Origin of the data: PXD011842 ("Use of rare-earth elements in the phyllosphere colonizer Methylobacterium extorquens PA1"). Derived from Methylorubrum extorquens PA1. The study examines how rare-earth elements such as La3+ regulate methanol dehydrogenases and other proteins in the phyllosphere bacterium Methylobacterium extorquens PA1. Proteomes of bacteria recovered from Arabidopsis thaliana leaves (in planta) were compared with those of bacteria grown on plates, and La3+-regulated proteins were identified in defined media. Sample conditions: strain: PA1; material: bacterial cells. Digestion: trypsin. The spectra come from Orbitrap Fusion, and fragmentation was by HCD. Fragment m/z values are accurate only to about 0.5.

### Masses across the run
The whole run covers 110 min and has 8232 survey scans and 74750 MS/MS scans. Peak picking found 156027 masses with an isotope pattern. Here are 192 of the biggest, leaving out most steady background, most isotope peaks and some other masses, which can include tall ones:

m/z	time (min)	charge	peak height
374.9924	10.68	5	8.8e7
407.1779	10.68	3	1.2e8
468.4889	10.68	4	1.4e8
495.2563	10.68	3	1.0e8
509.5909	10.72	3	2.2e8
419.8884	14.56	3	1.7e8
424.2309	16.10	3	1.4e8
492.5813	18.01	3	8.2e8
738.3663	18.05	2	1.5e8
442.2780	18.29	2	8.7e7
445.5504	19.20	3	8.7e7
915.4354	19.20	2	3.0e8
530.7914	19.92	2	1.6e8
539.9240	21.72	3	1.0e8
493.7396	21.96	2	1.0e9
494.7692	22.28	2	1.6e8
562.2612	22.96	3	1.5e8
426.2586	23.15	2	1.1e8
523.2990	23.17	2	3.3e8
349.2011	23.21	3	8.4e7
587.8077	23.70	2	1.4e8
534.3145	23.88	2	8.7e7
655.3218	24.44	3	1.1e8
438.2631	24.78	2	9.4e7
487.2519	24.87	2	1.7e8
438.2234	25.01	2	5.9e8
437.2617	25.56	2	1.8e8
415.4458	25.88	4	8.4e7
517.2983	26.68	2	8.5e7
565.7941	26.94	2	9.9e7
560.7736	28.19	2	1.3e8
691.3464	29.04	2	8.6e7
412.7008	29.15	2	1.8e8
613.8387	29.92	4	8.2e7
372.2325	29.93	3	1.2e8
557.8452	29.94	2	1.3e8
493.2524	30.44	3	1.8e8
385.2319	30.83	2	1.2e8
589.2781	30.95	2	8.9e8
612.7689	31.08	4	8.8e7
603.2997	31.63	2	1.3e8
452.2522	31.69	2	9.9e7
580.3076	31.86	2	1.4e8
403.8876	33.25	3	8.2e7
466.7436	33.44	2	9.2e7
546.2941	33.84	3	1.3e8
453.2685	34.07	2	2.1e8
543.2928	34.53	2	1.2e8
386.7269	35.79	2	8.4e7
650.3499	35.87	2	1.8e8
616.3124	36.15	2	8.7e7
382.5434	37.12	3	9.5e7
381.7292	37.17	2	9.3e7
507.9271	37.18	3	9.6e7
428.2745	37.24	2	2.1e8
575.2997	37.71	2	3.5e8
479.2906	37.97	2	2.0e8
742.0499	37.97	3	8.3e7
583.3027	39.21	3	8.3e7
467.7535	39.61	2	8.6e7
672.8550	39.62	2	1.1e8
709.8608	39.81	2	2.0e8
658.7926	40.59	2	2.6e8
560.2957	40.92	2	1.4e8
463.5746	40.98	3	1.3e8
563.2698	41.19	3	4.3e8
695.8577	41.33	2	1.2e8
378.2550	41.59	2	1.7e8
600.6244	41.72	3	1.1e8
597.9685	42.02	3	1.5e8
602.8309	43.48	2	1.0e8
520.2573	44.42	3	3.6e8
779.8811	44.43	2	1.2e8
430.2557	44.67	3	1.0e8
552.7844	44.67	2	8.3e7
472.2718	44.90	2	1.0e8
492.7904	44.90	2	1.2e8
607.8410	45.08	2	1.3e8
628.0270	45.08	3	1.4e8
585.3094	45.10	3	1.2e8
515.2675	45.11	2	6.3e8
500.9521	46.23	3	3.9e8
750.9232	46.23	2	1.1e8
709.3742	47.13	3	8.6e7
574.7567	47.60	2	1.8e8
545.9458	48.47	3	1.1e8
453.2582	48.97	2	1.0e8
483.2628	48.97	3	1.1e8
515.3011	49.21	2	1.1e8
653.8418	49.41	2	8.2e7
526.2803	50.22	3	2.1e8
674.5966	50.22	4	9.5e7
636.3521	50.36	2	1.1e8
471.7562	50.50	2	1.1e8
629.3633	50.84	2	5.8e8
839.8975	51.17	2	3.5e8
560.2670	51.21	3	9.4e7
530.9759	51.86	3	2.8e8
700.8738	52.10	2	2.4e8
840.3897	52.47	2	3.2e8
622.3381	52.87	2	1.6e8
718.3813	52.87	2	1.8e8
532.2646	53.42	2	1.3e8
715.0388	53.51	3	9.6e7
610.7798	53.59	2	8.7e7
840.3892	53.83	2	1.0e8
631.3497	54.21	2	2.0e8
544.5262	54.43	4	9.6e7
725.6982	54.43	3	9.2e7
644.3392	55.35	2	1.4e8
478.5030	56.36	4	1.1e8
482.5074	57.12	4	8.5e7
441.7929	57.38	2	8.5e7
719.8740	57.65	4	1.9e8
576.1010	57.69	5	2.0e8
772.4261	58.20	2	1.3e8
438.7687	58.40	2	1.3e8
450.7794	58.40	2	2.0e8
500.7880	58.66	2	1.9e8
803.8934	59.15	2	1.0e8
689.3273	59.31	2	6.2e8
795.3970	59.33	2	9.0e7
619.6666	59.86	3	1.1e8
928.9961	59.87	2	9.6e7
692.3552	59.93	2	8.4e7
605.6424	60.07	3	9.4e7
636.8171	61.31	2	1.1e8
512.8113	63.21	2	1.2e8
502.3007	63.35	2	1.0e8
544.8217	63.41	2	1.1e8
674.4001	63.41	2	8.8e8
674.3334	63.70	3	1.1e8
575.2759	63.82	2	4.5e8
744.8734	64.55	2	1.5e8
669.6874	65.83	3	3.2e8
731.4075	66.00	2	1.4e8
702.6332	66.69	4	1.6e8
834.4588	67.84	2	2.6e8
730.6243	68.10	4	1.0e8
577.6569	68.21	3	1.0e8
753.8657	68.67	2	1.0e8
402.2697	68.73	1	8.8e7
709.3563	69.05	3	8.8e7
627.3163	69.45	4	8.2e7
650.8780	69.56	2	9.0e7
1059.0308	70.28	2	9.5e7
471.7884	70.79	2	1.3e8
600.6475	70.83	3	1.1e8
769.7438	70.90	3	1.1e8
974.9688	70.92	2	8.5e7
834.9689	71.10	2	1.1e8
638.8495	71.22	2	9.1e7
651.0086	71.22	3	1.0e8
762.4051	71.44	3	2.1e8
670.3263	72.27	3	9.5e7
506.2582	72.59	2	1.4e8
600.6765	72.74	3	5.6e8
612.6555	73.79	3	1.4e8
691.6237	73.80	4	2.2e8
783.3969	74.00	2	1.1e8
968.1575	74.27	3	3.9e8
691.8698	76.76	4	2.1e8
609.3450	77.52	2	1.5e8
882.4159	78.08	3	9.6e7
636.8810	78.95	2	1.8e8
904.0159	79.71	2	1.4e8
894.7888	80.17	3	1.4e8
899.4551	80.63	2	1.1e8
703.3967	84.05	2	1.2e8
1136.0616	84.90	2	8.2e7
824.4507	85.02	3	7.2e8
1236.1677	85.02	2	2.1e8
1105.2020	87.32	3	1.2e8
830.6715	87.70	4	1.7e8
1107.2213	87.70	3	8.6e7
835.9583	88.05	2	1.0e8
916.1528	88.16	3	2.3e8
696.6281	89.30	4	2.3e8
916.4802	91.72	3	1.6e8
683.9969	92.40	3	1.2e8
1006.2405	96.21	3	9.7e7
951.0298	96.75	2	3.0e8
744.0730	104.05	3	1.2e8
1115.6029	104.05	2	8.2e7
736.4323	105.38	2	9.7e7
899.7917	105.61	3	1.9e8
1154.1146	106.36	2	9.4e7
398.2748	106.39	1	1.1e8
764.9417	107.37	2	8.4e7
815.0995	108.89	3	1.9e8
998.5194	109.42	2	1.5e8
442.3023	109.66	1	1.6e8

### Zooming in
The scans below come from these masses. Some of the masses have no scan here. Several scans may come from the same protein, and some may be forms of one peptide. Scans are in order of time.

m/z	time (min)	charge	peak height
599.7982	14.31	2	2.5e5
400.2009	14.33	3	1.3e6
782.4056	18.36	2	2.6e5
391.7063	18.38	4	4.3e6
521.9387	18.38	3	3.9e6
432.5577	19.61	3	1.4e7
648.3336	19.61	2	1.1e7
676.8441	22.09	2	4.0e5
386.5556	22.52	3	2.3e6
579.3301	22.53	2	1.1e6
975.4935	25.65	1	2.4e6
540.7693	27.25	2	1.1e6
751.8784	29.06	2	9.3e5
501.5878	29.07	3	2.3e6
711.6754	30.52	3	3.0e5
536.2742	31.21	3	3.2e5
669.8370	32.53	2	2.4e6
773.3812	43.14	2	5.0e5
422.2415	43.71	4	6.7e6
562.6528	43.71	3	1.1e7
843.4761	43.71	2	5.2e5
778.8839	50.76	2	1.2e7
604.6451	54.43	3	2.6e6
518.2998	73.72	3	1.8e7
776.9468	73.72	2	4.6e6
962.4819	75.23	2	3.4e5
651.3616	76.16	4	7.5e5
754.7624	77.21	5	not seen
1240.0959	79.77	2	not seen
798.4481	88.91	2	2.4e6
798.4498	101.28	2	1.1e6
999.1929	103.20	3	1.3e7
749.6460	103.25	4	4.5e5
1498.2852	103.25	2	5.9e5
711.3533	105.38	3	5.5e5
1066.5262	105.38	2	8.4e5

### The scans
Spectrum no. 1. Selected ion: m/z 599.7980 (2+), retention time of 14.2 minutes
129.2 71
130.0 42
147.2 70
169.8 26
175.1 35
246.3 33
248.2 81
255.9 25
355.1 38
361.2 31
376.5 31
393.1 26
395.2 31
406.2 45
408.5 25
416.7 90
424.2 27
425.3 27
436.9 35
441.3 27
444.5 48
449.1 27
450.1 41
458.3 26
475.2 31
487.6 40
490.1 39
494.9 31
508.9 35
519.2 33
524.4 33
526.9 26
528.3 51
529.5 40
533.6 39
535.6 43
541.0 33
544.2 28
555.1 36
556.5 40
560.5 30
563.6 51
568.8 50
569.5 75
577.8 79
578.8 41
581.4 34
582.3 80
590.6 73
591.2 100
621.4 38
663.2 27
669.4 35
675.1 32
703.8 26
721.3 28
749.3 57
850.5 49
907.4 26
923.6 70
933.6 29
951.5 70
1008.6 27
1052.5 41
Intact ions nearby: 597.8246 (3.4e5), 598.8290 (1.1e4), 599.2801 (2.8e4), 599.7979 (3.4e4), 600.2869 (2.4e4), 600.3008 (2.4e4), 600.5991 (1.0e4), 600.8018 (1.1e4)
Leading candidate: AFRDMQTTTK, probability 0.99
Peak identities: 147.2 = y1 +K | 248.2 = y2 +T | 450.1 = y4 +TT | 490.1 = b4 | 621.4 = b5 +M | 749.3 = b6 +Q | 850.5 = b7 +T | 951.5 = b8 +T | 1052.5 = b9 +T | 526.9 = b9^2 | 129.2 = y1-18 | 933.6 = b8-18 | 591.2 = parent-18^2

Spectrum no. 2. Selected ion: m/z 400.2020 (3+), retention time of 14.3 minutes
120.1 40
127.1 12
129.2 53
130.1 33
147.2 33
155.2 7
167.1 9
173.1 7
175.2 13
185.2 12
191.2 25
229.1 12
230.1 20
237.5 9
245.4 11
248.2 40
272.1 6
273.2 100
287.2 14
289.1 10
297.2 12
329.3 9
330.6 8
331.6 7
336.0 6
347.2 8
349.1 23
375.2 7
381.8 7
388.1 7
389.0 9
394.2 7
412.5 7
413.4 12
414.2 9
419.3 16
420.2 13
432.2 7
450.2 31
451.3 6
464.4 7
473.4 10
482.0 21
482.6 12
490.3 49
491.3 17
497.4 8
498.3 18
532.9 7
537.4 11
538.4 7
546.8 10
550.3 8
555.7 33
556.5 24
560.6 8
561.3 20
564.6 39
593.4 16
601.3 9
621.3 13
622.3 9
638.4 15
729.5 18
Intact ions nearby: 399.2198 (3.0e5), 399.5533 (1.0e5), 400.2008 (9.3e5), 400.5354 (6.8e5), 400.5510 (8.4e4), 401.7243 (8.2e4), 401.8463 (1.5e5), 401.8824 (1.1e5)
The same neutral mass as scan 1, in a different charge state and at about the same time. Shared peaks include that scan's b4, b5, y1, y2 and y4.
Leading candidate: AFRDMQTTTK, probability 0.99
Peak identities: 147.2 = y1 +K | 248.2 = y2 +T | 349.1 = y3 +T | 175.2 = y3^2 | 450.2 = y4 +T | 564.6 = y9^2 | 490.3 = b4 | 621.3 = b5 +M | 129.2 = y1-18 | 432.2 = y4-18 | 191.2 = a2 | 347.2 = a3 | 120.1 = imm. F | 451.3 = y4+i | 491.3 = b4+i

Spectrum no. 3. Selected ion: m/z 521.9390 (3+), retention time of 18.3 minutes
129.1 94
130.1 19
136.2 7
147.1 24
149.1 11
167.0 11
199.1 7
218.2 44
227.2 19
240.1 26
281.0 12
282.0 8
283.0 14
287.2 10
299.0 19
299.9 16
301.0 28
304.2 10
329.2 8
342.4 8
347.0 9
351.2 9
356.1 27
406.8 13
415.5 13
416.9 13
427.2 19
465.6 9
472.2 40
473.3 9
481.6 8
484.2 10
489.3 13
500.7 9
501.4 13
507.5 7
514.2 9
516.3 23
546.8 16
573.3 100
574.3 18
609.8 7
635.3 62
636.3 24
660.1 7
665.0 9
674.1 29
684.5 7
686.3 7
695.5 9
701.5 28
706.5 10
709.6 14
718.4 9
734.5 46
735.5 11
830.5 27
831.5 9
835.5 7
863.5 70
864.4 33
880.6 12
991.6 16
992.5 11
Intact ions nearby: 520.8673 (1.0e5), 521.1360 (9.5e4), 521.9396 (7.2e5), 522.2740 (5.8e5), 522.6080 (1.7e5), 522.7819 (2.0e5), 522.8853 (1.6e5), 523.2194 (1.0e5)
Leading candidate: VRTDYVEKPEEAK, probability 0.99
Peak identities: 147.1 = y1 +K | 218.2 = y2 +A | 573.3 = y5 +PEE | 287.2 = y5^2 | 701.5 = y6 +K | 351.2 = y6^2 | 830.5 = y7 +E | 465.6 = y8^2 +V | 546.8 = y9^2 +Y | 472.2 = b4 | 635.3 = b5 +Y | 734.5 = b6 +V | 863.5 = b7 +E | 991.6 = b8 +K | 609.8 = b10^2 +PE | 674.1 = b11^2 +E | 709.6 = b12^2 +A | 684.5 = y6-17 | 665.0 = b11-18^2 | 835.5 = a7 | 406.8 = y7-18^2 or b10^3 | 136.2 = imm. Y | 473.3 = b4+i | 574.3 = y5+i | 636.3 = b5+i | 735.5 = b6+i | 831.5 = y7+i | 864.4 = b7+i | 992.5 = b8+i

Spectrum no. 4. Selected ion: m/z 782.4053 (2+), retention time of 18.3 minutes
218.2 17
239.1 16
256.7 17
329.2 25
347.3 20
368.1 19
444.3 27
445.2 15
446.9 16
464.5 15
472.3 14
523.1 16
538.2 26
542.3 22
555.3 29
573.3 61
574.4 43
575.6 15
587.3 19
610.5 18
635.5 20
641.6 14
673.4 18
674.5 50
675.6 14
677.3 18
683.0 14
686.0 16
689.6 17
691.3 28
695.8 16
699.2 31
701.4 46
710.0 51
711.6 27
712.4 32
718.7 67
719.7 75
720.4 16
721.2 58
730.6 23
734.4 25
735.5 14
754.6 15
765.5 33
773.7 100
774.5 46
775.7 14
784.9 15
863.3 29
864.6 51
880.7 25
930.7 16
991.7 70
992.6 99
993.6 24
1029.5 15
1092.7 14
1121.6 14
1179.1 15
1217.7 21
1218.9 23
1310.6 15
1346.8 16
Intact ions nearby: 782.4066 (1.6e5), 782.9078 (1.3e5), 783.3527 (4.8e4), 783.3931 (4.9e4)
Same neutral mass as scan 3, at another charge and at about the same time. Shared peaks include that scan's b4, b5, b6, b7, b8, y2, y5 and y6.
Leading candidate: VRTDYVEKPEEAK, probability 0.99
Peak identities: 218.2 = y2 +AK | 347.3 = y3 +E | 573.3 = y5 +PE | 701.4 = y6 +K | 1092.7 = y9 +YVE | 472.3 = b4 | 635.5 = b5 +Y | 734.4 = b6 +V | 863.3 = b7 +E | 991.7 = b8 +K | 1217.7 = b10 +PE | 1346.8 = b11 +E | 555.3 = y5-18 | 239.1 = b2-17 | 444.3 = a4 | 329.2 = a3 or y3-18 | 773.7 = parent-18^2 | 735.5 = b6+i

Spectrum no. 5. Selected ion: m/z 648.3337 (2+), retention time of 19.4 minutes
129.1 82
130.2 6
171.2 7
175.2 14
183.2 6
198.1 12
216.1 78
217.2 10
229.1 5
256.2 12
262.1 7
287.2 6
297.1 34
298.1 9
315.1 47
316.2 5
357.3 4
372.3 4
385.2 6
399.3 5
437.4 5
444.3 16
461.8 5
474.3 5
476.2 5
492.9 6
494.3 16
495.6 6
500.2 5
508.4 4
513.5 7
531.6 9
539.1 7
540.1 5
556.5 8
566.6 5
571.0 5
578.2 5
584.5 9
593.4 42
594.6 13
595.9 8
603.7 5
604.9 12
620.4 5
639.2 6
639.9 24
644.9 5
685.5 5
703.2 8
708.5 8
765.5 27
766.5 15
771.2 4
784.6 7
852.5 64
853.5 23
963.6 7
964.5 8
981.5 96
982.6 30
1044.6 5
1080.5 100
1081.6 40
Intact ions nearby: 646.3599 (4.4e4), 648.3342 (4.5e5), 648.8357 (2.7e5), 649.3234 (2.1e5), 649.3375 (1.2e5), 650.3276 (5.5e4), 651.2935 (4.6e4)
Leading candidate: SKVESGDVGYVR, probability 0.99
Peak identities: 175.2 = y1 +R | 437.4 = y3 +YV | 494.3 = y4 +G | 593.4 = y5 +V | 708.5 = y6 +D | 765.5 = y7 +G | 852.5 = y8 +S | 981.5 = y9 +E | 1080.5 = y10 +V | 604.9 = y11^2 +K | 216.1 = b2 +SK | 315.1 = b3 +V | 444.3 = b4 +E | 703.2 = b7 +SGD | 256.2 = y2-18 | 963.6 = y9-18 | 964.5 = y9-17 | 595.9 = y11-18^2 | 198.1 = b2-18 | 297.1 = b3-18 | 685.5 = b7-18 | 287.2 = a3 | 766.5 = y7+i | 853.5 = y8+i | 982.6 = y9+i | 1081.6 = y10+i

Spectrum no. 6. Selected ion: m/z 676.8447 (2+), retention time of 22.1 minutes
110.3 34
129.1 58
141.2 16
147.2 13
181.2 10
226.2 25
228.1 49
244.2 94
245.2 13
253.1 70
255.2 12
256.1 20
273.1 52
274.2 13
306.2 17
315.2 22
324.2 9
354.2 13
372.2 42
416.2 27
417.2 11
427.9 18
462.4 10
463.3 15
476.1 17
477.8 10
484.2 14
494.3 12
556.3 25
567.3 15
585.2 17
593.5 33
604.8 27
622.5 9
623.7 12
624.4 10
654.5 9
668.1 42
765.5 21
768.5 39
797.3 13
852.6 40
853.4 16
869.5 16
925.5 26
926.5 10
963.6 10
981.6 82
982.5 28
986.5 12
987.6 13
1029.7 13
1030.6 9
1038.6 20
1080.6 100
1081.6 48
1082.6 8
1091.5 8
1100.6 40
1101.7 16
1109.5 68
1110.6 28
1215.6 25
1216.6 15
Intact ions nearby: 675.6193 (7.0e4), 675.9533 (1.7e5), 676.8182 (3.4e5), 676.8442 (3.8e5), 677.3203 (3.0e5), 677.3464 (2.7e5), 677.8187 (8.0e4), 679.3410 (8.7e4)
Relative to scan 5, this peptide measures about 57.02 Da heavier. Recurring here: that scan's y4, y5, y7, y8, y9, y10 and y11^2. Moved by the same mass: that scan's b2 to 273.1, b3 to 372.2.
Leading candidate: [Carbamidomethyl]-SKVESGDVGYVR, probability 0.85
Peak identities: 494.3 = y4 | 593.5 = y5 +V | 765.5 = y7 +GD | 852.6 = y8 +S | 981.6 = y9 +E | 1080.6 = y10 +V | 604.8 = y11^2 +K | 273.1 = b2 +[Carbamidomethyl]-SK | 372.2 = b3 +V | 963.6 = y9-18 | 255.2 = b2-18 | 354.2 = b3-18 | 484.2 = b4-17 | 256.1 = b2-17 or y2-18 | 668.1 = parent-18^2 | 853.4 = y8+i | 982.5 = y9+i | 1081.6 = y10+i

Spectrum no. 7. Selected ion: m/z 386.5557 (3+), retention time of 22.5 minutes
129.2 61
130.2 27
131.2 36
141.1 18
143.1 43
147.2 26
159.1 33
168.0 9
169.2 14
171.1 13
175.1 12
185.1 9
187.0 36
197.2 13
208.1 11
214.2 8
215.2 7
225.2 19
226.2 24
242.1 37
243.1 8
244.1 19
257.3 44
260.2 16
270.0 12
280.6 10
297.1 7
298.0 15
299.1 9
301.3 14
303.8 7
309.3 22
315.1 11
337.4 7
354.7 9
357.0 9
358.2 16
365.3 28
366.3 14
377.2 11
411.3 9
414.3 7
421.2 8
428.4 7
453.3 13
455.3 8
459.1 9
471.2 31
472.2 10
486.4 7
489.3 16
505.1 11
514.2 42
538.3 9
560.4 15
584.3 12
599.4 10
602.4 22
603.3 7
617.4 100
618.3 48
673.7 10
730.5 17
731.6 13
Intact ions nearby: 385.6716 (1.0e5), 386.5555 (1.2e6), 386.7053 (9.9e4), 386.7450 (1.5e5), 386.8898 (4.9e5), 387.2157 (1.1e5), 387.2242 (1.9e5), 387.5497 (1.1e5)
Leading candidate: LQGEIGGDKLK, probability 0.99
Peak identities: 147.2 = y1 +K | 260.2 = y2 +L | 560.4 = y5 +GDK | 617.4 = y6 +G | 309.3 = y6^2 | 730.5 = y7 +I | 242.1 = b2 +LQ | 428.4 = b4 +GE | 129.2 = y1-18 | 486.4 = y4-17 | 421.2 = y8-18^2 | 225.2 = b2-17 | 411.3 = b4-17 | 214.2 = a2 | 618.3 = y6+i

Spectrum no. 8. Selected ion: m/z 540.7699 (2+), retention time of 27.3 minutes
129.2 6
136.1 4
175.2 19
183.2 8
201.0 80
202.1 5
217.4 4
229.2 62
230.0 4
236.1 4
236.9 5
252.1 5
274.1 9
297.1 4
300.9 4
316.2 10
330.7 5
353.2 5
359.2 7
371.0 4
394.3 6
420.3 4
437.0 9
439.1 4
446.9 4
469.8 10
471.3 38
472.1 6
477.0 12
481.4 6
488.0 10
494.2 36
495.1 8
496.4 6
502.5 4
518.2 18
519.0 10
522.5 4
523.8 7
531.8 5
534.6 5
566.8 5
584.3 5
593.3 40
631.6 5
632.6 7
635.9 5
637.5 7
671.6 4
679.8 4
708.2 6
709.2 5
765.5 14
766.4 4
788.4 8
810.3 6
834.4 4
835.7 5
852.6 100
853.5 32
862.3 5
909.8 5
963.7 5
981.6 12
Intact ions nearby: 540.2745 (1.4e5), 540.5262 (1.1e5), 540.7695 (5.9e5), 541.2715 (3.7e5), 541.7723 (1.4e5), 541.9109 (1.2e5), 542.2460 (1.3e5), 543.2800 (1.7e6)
Relative to scan 5, the neutral mass is about 215.13 Da lighter. Recurring here: that scan's y1, y3, y4, y5, y7, y8 and y9. Shifted by that mass: that scan's b4 to 229.2 (b2 here), b7 to 488.0 (b5 here).
Leading candidate: VESGDVGYVR, probability 0.99
Peak identities: 175.2 = y1 +R | 274.1 = y2 +V | 437.0 = y3 +Y | 494.2 = y4 +G | 593.3 = y5 +V | 765.5 = y7 +GD | 852.6 = y8 +S | 981.6 = y9 +E | 229.2 = b2 +VE | 316.2 = b3 +S | 488.0 = b5 +GD | 420.3 = y3-17 | 834.4 = y8-18 | 201.0 = a2 | 136.1 = imm. Y | 495.1 = y4+i | 766.4 = y7+i | 853.5 = y8+i

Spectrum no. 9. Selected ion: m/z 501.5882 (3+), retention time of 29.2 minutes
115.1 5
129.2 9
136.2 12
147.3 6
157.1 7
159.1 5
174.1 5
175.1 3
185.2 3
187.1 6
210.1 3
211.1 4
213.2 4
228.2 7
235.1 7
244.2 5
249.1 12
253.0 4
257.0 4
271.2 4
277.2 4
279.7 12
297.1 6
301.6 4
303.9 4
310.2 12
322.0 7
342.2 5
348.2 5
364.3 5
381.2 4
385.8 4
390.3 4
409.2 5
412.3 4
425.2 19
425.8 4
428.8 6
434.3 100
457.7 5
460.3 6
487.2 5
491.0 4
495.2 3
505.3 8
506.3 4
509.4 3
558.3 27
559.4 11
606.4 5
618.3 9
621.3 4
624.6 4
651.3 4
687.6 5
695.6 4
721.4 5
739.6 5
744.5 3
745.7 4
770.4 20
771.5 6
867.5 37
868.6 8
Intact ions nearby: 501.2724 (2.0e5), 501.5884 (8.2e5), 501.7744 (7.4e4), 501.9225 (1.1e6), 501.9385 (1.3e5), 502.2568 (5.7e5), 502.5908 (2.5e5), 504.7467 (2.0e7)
Leading candidate: GGSSAYIPPDPAKDK, probability 0.99
Peak identities: 147.3 = y1 +K | 390.3 = y3 +KD | 558.3 = y5 +PA | 279.7 = y5^2 | 770.4 = y7 +PD | 385.8 = y7^2 | 867.5 = y8 +P | 434.3 = y8^2 | 651.3 = y12^2 | 115.1 = b2 +GG | 129.2 = y1-18 | 244.2 = y2-18 | 425.2 = y8-18^2 | 342.2 = b5-18 | 505.3 = b6-18 | 618.3 = b7-18 | 174.1 = a3 | 136.2 = imm. Y | 559.4 = y5+i | 771.5 = y7+i | 868.6 = y8+i

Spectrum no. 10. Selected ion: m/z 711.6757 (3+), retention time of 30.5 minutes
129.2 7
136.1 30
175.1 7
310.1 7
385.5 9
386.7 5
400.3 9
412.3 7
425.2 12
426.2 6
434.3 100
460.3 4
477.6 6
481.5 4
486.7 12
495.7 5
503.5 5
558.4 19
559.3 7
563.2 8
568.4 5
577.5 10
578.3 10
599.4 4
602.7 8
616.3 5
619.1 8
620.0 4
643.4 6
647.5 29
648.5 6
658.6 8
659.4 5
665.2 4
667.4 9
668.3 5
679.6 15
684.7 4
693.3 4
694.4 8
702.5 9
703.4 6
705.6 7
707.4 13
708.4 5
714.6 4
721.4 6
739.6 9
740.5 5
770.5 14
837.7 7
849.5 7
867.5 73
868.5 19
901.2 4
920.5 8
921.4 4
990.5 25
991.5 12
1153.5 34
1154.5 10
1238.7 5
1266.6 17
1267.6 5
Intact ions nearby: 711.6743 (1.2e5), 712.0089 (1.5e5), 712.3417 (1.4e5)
Relative to scan 9, this peptide measures about 630.26 Da heavier. The peaks in common include scan 9's y5, y7, y8 and y8^2.
Leading candidate: DTEERGGSSAYIPPDPAKDK, probability 0.90
Peak identities: 558.4 = y5 | 770.5 = y7 +PD | 867.5 = y8 +P | 434.3 = y8^2 | 460.3 = b9^2 | 990.5 = b10 +A | 1153.5 = b11 +Y | 577.5 = b11^2 | 1266.6 = b12 +I | 129.2 = y1-18 | 849.5 = y8-18 | 486.7 = b10-18^2 | 568.4 = b11-18^2 | 136.1 = imm. Y | 559.3 = y5+i | 868.5 = y8+i | 991.5 = b10+i | 1154.5 = b11+i | 1267.6 = b12+i

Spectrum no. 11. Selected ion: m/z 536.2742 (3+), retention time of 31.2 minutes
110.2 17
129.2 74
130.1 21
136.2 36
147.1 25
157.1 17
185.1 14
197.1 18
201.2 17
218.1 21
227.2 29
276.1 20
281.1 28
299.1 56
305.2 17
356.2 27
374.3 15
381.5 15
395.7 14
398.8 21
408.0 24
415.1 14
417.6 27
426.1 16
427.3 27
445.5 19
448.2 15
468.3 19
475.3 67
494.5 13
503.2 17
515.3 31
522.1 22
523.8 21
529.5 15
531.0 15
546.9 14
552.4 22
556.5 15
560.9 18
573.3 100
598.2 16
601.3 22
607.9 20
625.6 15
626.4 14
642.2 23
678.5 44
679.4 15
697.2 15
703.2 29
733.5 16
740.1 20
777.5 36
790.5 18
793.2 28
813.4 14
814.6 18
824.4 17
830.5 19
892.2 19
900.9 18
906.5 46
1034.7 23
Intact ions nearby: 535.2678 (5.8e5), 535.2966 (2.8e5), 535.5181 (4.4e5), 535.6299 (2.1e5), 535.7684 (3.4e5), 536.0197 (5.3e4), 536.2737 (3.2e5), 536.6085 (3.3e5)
Against scan 4, the neutral mass is about 43.00 Da heavier. The peaks in common include that scan's y2 and y5. Shifted by that mass: scan 4's b4 to 515.3, b5 to 678.5, b6 to 777.5, b7 to 906.5, b8 to 1034.7.
Leading candidate: [Carbamyl]-VRTDYVEKPEEAK, probability 0.60
Peak identities: 147.1 = y1 +K | 218.1 = y2 +A | 573.3 = y5 +PEE | 830.5 = y7 +EK | 546.9 = y9^2 +YV | 299.1 = b2 +[Carbamyl]-VR | 515.3 = b4 +TD | 678.5 = b5 +Y | 777.5 = b6 +V | 906.5 = b7 +E | 1034.7 = b8 +K | 129.2 = y1-18 | 281.1 = b2-18 | 136.2 = imm. Y | 679.4 = b5+i

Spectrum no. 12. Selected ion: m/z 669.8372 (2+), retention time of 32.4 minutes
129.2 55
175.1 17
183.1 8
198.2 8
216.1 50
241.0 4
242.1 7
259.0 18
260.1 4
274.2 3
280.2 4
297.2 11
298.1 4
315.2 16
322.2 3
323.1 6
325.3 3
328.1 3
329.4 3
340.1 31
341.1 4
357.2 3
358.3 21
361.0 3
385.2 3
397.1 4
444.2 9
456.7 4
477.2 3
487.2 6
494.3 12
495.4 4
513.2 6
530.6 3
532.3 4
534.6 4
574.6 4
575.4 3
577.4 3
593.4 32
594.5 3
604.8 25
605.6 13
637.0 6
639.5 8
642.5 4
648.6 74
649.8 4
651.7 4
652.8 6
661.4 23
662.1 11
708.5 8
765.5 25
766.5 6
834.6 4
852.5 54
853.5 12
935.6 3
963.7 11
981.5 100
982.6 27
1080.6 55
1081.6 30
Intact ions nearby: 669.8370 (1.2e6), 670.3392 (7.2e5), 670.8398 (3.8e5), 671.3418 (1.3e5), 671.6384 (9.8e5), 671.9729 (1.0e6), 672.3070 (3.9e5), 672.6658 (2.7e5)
Against scan 6, this peptide measures about 14.01 Da lighter. Shared peaks include that scan's y4, y5, y7, y8, y9, y10 and y11^2. Moved by the same mass: that scan's b2 to 259.0, b3 to 358.3.
Leading candidate: [Carbamyl]-SKVESGDVGYVR, probability 0.60; else SK[Carbamyl]VESGDVGYVR, probability 0.25
These differ only in where the modification sits.
Peak identities, assuming the first: 175.1 = y1 +R | 274.2 = y2 +V | 494.3 = y4 +GY | 593.4 = y5 +V | 708.5 = y6 +D | 765.5 = y7 +G | 852.5 = y8 +S | 981.5 = y9 +E | 1080.6 = y10 +V | 604.8 = y11^2 +K | 259.0 = b2 +[Carbamyl]-SK | 358.3 = b3 +V | 487.2 = b4 +E | 477.2 = y4-17 | 242.1 = b2-17 | 340.1 = b3-18 | 495.4 = y4+i | 594.5 = y5+i | 766.5 = y7+i | 853.5 = y8+i | 982.6 = y9+i | 1081.6 = y10+i

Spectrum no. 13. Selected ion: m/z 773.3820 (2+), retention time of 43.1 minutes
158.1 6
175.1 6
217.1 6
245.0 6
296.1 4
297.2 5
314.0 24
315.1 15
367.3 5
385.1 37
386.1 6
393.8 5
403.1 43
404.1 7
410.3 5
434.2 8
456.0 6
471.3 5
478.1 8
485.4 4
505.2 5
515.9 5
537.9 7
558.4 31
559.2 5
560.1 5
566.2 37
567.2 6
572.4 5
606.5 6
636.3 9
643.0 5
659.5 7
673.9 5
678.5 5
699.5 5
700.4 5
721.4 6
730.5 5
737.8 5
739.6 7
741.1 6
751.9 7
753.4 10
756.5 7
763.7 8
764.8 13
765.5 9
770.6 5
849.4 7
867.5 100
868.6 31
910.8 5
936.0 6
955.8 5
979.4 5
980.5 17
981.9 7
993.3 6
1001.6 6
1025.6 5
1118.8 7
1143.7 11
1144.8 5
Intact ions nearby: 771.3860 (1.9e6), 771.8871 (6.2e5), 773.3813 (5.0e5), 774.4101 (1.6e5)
Against scan 9, this peptide measures about 43.01 Da heavier. The peaks in common include that scan's y5, y8 and y8^2. Moved by the same mass: that scan's b2 to 158.1.
Leading candidate: [Carbamyl]-GGSSAYIPPDPAKDK, probability 0.90
Peak identities: 558.4 = y5 | 867.5 = y8 +PPD | 434.2 = y8^2 | 980.5 = y9 +I | 1143.7 = y10 +Y | 572.4 = y10^2 | 158.1 = b2 +[Carbamyl]-GG | 403.1 = b5 +SSA | 566.2 = b6 +Y | 753.4 = y7-17 | 849.4 = y8-18 | 314.0 = b4-18 | 385.1 = b5-18 | 217.1 = a3 | 386.1 = b5-18+i | 404.1 = b5+i | 559.2 = y5+i | 567.2 = b6+i | 868.6 = y8+i | 1144.8 = y10+i

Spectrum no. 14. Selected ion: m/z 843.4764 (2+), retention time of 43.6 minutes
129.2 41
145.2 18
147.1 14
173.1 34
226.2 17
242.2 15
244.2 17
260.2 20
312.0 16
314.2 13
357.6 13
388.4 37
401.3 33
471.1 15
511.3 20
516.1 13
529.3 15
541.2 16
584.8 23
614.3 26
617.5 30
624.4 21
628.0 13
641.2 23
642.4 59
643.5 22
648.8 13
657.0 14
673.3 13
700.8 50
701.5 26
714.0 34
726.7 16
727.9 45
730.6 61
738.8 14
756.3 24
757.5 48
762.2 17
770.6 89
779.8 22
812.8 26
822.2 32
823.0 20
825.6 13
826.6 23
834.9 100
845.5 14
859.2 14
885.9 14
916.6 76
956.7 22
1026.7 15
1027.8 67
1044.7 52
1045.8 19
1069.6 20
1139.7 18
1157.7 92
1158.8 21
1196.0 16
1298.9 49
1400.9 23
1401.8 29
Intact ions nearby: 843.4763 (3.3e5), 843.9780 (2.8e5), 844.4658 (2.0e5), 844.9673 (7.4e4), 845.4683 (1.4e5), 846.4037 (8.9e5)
Against scan 7, the neutral mass is about 528.29 Da heavier. Recurring here: scan 7's y1, y2, y6 and y7. Moved by the same mass: scan 7's b2 to 770.6 (b7 here), b4 to 956.7 (b9 here).
Leading candidate: TAIDKLQGEIGGDKLK, probability 0.99
Peak identities: 147.1 = y1 +K | 260.2 = y2 +L | 388.4 = y3 +K | 617.5 = y6 +GGD | 730.6 = y7 +I | 916.6 = y9 +GE | 1044.7 = y10 +Q | 1157.7 = y11 +L | 1400.9 = y13 +DK | 700.8 = y13^2 | 757.5 = y14^2 +I | 173.1 = b2 +TA | 401.3 = b4 +ID | 529.3 = b5 +K | 642.4 = b6 +L | 770.6 = b7 +Q | 956.7 = b9 +GE | 1069.6 = b10 +I | 1298.9 = b13 +GGD | 714.0 = b14^2 +K | 129.2 = y1-18 | 1139.7 = y11-18 | 511.3 = b5-18 | 624.4 = b6-18 | 145.2 = a2 | 834.9 = parent-18^2 | 1045.8 = y10+i | 1158.8 = y11+i

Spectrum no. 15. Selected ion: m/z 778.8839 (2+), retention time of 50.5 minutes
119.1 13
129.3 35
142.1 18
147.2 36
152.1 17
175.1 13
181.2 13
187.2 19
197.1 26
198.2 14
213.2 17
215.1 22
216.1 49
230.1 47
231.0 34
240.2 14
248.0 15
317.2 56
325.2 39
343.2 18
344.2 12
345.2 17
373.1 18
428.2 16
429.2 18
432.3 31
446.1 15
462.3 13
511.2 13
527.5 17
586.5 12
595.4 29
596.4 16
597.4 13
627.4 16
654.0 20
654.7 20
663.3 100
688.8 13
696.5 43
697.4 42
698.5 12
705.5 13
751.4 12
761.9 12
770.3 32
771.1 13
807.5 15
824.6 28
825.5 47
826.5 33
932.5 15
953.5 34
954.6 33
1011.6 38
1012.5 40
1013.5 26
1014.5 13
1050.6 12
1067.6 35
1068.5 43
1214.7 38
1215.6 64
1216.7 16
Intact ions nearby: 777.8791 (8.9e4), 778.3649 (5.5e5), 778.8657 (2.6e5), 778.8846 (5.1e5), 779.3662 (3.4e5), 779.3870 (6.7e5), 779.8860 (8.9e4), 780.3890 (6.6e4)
Leading candidate: LTQFNEQTYDGLK, probability 0.99
Peak identities: 147.2 = y1 +K | 317.2 = y3 +GL | 432.3 = y4 +D | 595.4 = y5 +Y | 696.5 = y6 +T | 824.6 = y7 +Q | 953.5 = y8 +E | 1067.6 = y9 +N | 1214.7 = y10 +F | 215.1 = b2 +LT | 343.2 = b3 +Q | 129.3 = y1-18 | 807.5 = y7-17 | 1050.6 = y9-17 | 197.1 = b2-18 | 325.2 = b3-18 | 586.5 = b5-18 | 187.2 = a2 | 462.3 = a4 | 770.3 = parent-18^2

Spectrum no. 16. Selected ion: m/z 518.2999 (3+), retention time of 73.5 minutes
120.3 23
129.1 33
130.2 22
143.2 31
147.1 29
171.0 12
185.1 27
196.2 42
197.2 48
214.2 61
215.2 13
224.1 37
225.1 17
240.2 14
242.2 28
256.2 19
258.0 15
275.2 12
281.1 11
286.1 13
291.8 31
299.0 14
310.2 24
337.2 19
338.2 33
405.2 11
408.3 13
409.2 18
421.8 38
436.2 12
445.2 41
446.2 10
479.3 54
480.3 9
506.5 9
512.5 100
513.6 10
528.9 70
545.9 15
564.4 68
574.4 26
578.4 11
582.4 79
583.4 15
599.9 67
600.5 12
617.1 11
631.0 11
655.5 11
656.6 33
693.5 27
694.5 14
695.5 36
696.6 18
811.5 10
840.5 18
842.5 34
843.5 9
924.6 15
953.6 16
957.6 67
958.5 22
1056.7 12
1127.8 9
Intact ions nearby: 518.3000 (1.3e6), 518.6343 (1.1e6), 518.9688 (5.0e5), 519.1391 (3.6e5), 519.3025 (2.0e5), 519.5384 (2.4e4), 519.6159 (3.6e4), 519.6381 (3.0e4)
Leading candidate: QLIAAVDFLHGIQK, probability 0.99
Peak identities: 147.1 = y1 +K | 275.2 = y2 +Q | 445.2 = y4 +GI | 582.4 = y5 +H | 291.8 = y5^2 | 695.5 = y6 +L | 842.5 = y7 +F | 421.8 = y7^2 | 957.6 = y8 +D | 479.3 = y8^2 | 1056.7 = y9 +V | 528.9 = y9^2 | 564.4 = y10^2 +A | 599.9 = y11^2 +A | 656.6 = y12^2 +I | 242.2 = b2 +QL | 129.1 = y1-18 | 337.2 = b3-18 | 338.2 = b3-17 | 408.3 = b4-18 | 409.2 = b4-17 | 578.4 = b6-18 | 693.5 = b7-18 | 840.5 = b8-18 | 545.9 = b10-18^2 | 574.4 = b11-18^2 | 631.0 = b12-18^2 | 214.2 = a2 | 512.5 = parent-18^3 | 446.2 = y4+i | 694.5 = b7-18+i | 696.6 = y6+i | 843.5 = y7+i | 958.5 = y8+i

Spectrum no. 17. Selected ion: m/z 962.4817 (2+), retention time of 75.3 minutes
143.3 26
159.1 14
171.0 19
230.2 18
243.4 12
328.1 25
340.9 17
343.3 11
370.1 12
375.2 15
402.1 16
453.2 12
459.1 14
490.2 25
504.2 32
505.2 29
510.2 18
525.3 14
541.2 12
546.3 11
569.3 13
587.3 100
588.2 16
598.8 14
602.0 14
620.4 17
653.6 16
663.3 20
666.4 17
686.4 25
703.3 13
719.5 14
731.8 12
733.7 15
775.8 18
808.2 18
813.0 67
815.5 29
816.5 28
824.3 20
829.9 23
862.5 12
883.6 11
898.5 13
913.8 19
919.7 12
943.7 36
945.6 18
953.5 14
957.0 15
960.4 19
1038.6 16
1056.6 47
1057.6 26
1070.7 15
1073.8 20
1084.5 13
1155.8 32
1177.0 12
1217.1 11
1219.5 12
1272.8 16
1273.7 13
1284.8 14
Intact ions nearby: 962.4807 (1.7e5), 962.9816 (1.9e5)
Leading candidate: GIEPDQEVLQEVPDDLK, probability 0.99
Peak identities: 375.2 = y3 +DLK | 490.2 = y4 +D | 587.3 = y5 +P | 686.4 = y6 +V | 815.5 = y7 +E | 943.7 = y8 +Q | 1056.6 = y9 +L | 1155.8 = y10 +V | 1284.8 = y11 +E | 813.0 = y14^2 +PDQ | 171.0 = b2 +GI | 1038.6 = y9-18 | 143.3 = a2 | 569.3 = y5-18 or y10-18^2 | 588.2 = y5+i | 1057.6 = y9+i

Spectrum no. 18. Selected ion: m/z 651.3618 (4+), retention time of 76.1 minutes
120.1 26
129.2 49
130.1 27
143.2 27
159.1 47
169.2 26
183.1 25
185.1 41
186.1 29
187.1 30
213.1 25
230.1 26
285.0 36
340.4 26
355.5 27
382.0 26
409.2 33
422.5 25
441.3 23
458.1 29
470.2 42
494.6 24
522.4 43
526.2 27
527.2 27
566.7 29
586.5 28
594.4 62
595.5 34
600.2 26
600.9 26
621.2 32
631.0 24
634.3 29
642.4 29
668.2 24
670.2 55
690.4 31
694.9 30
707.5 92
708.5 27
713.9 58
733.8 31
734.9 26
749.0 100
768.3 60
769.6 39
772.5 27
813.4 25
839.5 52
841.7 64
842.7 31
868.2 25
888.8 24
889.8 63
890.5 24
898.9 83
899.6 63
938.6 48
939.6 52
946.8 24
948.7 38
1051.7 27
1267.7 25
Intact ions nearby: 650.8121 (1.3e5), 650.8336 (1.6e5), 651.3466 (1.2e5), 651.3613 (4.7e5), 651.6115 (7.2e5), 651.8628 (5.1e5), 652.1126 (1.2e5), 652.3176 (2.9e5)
Leading candidate: GKPIVVLVN[Deamidated]GGAASASEIVAGALQDHK, probability 0.50
Peak identities: 768.3 = y7 | 839.5 = y8 +A | 938.6 = y9 +V | 1051.7 = y10 +I | 1267.7 = y12 +SE | 634.3 = y12^2 | 670.2 = y13^2 +A | 749.0 = y15^2 +AS | 841.7 = y18^2 +GGA | 898.9 = y19^2 +N[Deamidated] | 948.7 = y20^2 +V | 594.4 = b6 | 707.5 = b7 +L | 668.2 = b15^2 | 946.8 = b21^2 | 129.2 = y1-18 | 169.2 = b2-17 | 690.4 = b7-17 | 708.5 = b7+i

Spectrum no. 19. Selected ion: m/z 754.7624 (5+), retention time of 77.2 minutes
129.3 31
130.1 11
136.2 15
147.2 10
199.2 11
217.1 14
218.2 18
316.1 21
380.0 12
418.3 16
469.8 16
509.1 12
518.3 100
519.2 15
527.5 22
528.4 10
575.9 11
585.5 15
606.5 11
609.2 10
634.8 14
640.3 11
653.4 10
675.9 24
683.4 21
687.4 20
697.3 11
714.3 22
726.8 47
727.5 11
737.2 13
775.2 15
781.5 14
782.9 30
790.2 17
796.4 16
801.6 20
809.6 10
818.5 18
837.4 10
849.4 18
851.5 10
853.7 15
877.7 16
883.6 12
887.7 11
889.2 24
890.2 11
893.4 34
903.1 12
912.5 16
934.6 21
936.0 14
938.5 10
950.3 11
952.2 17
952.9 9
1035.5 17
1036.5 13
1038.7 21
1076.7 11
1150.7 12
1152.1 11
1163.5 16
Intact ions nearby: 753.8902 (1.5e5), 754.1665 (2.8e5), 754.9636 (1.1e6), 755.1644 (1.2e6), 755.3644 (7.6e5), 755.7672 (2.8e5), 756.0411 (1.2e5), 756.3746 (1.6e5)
Leading candidate: no confident match

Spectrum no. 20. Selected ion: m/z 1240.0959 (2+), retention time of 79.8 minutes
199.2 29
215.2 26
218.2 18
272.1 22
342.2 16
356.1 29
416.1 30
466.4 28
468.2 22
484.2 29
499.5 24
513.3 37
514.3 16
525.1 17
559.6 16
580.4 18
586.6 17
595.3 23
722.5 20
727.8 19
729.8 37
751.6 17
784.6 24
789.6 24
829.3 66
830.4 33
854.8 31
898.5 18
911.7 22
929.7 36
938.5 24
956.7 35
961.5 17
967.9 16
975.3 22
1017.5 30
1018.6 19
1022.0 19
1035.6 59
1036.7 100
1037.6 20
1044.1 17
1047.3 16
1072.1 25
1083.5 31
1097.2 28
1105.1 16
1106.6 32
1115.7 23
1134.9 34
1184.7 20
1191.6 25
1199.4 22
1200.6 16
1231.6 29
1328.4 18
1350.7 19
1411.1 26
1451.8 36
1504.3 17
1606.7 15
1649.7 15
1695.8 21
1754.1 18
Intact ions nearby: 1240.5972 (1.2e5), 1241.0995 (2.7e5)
Leading candidate: LIESAVNGMLTSLDPHSSYMDAK, probability 0.90
Peak identities: 218.2 = y2 +AK | 938.5 = y8 | 1035.6 = y9 +P | 1350.7 = y12 +SLD | 1451.8 = y13 +T | 1695.8 = y15 +ML | 356.1 = b3 +LIE | 784.6 = b8 | 1017.5 = y9-18 | 898.5 = b9-17 | 199.2 = a2 | 1018.6 = y9-18+i

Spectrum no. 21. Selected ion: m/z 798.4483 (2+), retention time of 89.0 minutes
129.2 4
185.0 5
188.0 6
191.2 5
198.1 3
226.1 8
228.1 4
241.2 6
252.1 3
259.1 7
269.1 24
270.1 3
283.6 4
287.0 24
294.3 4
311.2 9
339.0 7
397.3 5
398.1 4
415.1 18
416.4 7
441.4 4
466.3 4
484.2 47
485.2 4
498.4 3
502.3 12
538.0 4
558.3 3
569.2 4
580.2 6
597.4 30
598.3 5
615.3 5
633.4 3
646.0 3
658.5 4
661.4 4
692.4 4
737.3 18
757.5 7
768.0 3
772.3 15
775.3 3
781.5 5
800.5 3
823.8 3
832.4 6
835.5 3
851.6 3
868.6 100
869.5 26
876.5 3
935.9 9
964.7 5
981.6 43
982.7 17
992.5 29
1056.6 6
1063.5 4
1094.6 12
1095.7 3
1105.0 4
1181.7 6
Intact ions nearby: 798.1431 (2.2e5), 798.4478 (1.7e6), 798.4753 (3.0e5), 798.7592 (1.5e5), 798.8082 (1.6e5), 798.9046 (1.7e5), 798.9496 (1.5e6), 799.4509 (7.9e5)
Leading candidate: [Carbamyl]-GSVQSIIPLGGQGALR, probability 0.85
Peak identities: 416.4 = y4 | 658.5 = y7 +GGQ | 868.6 = y9 +PL | 981.6 = y10 +I | 1094.6 = y11 +I | 1181.7 = y12 +S | 188.0 = b2 +[Carbamyl]-GS | 287.0 = b3 +V | 415.1 = b4 +Q | 502.3 = b5 +S | 615.3 = b6 +I | 269.1 = b3-18 | 397.3 = b4-18 | 484.2 = b5-18 | 597.4 = b6-18 | 259.1 = a3 | 869.5 = y9+i | 982.7 = y10+i | 1095.7 = y11+i

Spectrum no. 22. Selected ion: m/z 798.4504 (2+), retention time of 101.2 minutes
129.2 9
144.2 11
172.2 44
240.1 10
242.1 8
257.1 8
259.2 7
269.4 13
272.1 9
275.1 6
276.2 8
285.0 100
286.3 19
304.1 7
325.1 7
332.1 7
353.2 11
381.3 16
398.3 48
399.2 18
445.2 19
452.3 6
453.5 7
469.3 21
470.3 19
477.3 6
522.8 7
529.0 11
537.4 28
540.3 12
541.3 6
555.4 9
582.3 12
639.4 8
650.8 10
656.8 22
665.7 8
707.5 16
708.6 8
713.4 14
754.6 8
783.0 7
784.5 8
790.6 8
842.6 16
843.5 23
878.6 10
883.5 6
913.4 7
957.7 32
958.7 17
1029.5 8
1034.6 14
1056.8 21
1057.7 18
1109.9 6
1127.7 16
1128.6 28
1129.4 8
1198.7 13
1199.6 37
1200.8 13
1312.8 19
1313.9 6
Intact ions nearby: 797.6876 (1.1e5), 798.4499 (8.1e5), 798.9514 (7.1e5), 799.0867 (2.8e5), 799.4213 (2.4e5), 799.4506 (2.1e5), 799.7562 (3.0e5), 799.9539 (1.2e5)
Relative to scan 16, this peptide measures about 43.01 Da heavier. Shared peaks include scan 16's y2, y4, y5, y7, y8, y9, y9^2 and y12^2. Shifted by that mass: that scan's b2 to 285.0.
Leading candidate: [Carbamyl]-QLIAAVDFLHGIQK, probability 0.90
Peak identities: 275.1 = y2 +QK | 445.2 = y4 +GI | 582.3 = y5 +H | 842.6 = y7 +FL | 957.7 = y8 +D | 1056.8 = y9 +V | 529.0 = y9^2 | 1127.7 = y10 +A | 1198.7 = y11 +A | 656.8 = y12^2 +I | 713.4 = y13^2 +L | 172.2 = b1 +[Carbamyl]-Q | 285.0 = b2 +L | 398.3 = b3 +I | 469.3 = b4 +A | 540.3 = b5 +A | 639.4 = b6 +V | 754.6 = b7 +D | 129.2 = y1-18 | 1109.9 = y10-18 | 381.3 = b3-17 | 452.3 = b4-17 | 883.5 = b8-18 | 144.2 = a1 | 257.1 = a2 or y2-18 | 399.2 = b3+i | 958.7 = y8+i

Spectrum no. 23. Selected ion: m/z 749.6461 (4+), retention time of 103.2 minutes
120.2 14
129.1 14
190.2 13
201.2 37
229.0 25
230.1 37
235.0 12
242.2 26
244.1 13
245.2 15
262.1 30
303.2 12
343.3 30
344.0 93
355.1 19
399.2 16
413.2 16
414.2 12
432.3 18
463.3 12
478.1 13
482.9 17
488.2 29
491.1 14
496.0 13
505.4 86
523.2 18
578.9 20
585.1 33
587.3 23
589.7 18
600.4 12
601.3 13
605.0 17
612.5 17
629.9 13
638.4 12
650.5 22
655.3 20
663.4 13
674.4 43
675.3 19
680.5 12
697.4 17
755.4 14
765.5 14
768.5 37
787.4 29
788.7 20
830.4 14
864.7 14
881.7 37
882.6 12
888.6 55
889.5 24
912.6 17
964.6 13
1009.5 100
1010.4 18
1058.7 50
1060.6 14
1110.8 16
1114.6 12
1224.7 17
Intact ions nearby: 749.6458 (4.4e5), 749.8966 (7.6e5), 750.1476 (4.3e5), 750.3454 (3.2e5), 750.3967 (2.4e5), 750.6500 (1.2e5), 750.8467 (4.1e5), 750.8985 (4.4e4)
Leading candidate: AGLLANDIITQIDEDQVQGLTLNQAVDK, probability 0.90
Peak identities: 262.1 = y2 +DK | 432.3 = y4 +AV | 674.4 = y6 +NQ | 787.4 = y7 +L | 888.6 = y8 +T | 1058.7 = y10 +GL | 1114.6 = y20^2 | 129.1 = b2 +AG | 242.2 = b3 +L | 655.3 = b7 | 768.5 = b8 +I | 881.7 = b9 +I | 1110.8 = b11 +TQ | 343.3 = y3-18 | 964.6 = b10-18 | 675.3 = y6+i | 882.6 = b9+i | 889.5 = y8+i

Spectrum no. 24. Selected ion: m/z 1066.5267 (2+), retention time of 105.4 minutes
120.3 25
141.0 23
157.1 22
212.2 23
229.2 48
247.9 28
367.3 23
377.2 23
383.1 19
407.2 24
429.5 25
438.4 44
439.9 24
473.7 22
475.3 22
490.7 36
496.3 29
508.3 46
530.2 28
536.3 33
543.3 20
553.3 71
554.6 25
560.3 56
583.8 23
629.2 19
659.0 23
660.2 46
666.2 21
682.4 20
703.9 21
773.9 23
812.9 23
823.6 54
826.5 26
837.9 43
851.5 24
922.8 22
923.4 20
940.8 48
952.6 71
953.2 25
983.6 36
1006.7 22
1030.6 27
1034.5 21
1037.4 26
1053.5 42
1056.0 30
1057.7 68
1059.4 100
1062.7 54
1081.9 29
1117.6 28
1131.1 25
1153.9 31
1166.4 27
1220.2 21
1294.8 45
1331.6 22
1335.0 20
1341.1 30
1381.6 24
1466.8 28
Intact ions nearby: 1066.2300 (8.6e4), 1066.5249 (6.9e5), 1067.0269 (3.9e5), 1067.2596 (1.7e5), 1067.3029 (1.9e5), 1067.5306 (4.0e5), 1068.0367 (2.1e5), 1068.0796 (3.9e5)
Leading candidate: NNPGGLLDQAVMVSDAFLDR, probability 0.90
Peak identities: 823.6 = y7 | 922.8 = y8 +V | 1053.5 = y9 +M | 1466.8 = y13 | 952.6 = y18^2 | 229.2 = b2 +NN | 383.1 = b4 +PG | 553.3 = b6 +GL | 157.1 = y1-18 | 212.2 = b2-17 | 536.3 = b6-17 | 1057.7 = parent-18^2 | 120.3 = imm. F

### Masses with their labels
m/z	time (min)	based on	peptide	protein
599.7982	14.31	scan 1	AFRDMQTTTK	Peptidase S41 (A0A1S1NZK6)
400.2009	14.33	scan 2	AFRDMQTTTK	Peptidase S41 (A0A1S1NZK6)
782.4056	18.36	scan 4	VRTDYVEKPEEAK	Peptidase S41 (A0A1S1NZK6)
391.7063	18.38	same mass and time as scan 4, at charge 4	VRTDYVEKPEEAK	Peptidase S41 (A0A1S1NZK6)
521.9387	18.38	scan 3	VRTDYVEKPEEAK	Peptidase S41 (A0A1S1NZK6)
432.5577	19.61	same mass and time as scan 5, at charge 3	SKVESGDVGYVR	Peptidase S41 (A0A1S1NZK6)
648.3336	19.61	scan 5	SKVESGDVGYVR	Peptidase S41 (A0A1S1NZK6)
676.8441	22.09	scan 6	[Carbamidomethyl]-SKVESGDVGYVR	Peptidase S41 (A0A1S1NZK6)
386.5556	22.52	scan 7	LQGEIGGDKLK	Peptidase S41 (A0A1S1NZK6)
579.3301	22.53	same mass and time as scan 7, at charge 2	LQGEIGGDKLK	Peptidase S41 (A0A1S1NZK6)
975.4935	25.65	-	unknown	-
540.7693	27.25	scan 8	VESGDVGYVR	Peptidase S41 (A0A1S1NZK6)
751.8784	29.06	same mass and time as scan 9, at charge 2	GGSSAYIPPDPAKDK	Peptidase S41 (A0A1S1NZK6)
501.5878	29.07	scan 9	GGSSAYIPPDPAKDK	Peptidase S41 (A0A1S1NZK6)
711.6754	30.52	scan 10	DTEERGGSSAYIPPDPAKDK	Peptidase S41 (A0A1S1NZK6)
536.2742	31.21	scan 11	[Carbamyl]-VRTDYVEKPEEAK (uncertain)	Peptidase S41 (A0A1S1NZK6), if the peptide is right
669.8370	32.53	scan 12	[Carbamyl]-SKVESGDVGYVR (site uncertain)	Peptidase S41 (A0A1S1NZK6)
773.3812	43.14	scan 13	[Carbamyl]-GGSSAYIPPDPAKDK	Peptidase S41 (A0A1S1NZK6)
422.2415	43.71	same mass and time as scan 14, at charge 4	TAIDKLQGEIGGDKLK	Peptidase S41 (A0A1S1NZK6)
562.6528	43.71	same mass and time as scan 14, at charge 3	TAIDKLQGEIGGDKLK	Peptidase S41 (A0A1S1NZK6)
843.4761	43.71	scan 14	TAIDKLQGEIGGDKLK	Peptidase S41 (A0A1S1NZK6)
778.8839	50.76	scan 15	LTQFNEQTYDGLK	Peptidase S41 (A0A1S1NZK6)
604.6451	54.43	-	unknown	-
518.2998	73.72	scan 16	QLIAAVDFLHGIQK	Peptidase S41 (A0A1S1NZK6)
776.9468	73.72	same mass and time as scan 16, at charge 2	QLIAAVDFLHGIQK	Peptidase S41 (A0A1S1NZK6)
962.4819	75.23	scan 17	GIEPDQEVLQEVPDDLK	Peptidase S41 (A0A1S1NZK6)
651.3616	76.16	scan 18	GKPIVVLVN[Deamidated]GGAASASEIVAGALQDHK (only a guess)	Peptidase S41 (A0A1S1NZK6), if the peptide is right
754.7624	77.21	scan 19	unknown	-
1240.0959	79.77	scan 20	LIESAVNGMLTSLDPHSSYMDAK	Peptidase S41 (A0A1S1NZK6)
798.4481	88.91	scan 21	[Carbamyl]-GSVQSIIPLGGQGALR	Peptidase S41 (A0A1S1NZK6)
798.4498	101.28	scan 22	[Carbamyl]-QLIAAVDFLHGIQK	Peptidase S41 (A0A1S1NZK6)
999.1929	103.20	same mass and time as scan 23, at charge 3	AGLLANDIITQIDEDQVQGLTLNQAVDK	Peptidase S41 (A0A1S1NZK6)
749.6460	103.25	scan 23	AGLLANDIITQIDEDQVQGLTLNQAVDK	Peptidase S41 (A0A1S1NZK6)
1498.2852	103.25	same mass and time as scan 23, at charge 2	AGLLANDIITQIDEDQVQGLTLNQAVDK	Peptidase S41 (A0A1S1NZK6)
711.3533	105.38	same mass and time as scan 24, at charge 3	NNPGGLLDQAVMVSDAFLDR	Peptidase S41 (A0A1S1NZK6)
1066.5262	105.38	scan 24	NNPGGLLDQAVMVSDAFLDR	Peptidase S41 (A0A1S1NZK6)

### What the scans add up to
- Scans 1, 2, 3, 4, 5, 6, 7, 8, 9, 10, 12, 13, 14, 15, 16, 17, 20, 21, 22, 23 and 24: 15 peptides of Peptidase S41 (BK022_26465, A0A1S1NZK6, Methylorubrum extorquens). These scans cover residues 53-98, 129-156, 194-234, 242-261, 327-342, 360-376 and 395-428 of its 440 residues. Scans 11 and 18 may belong here too.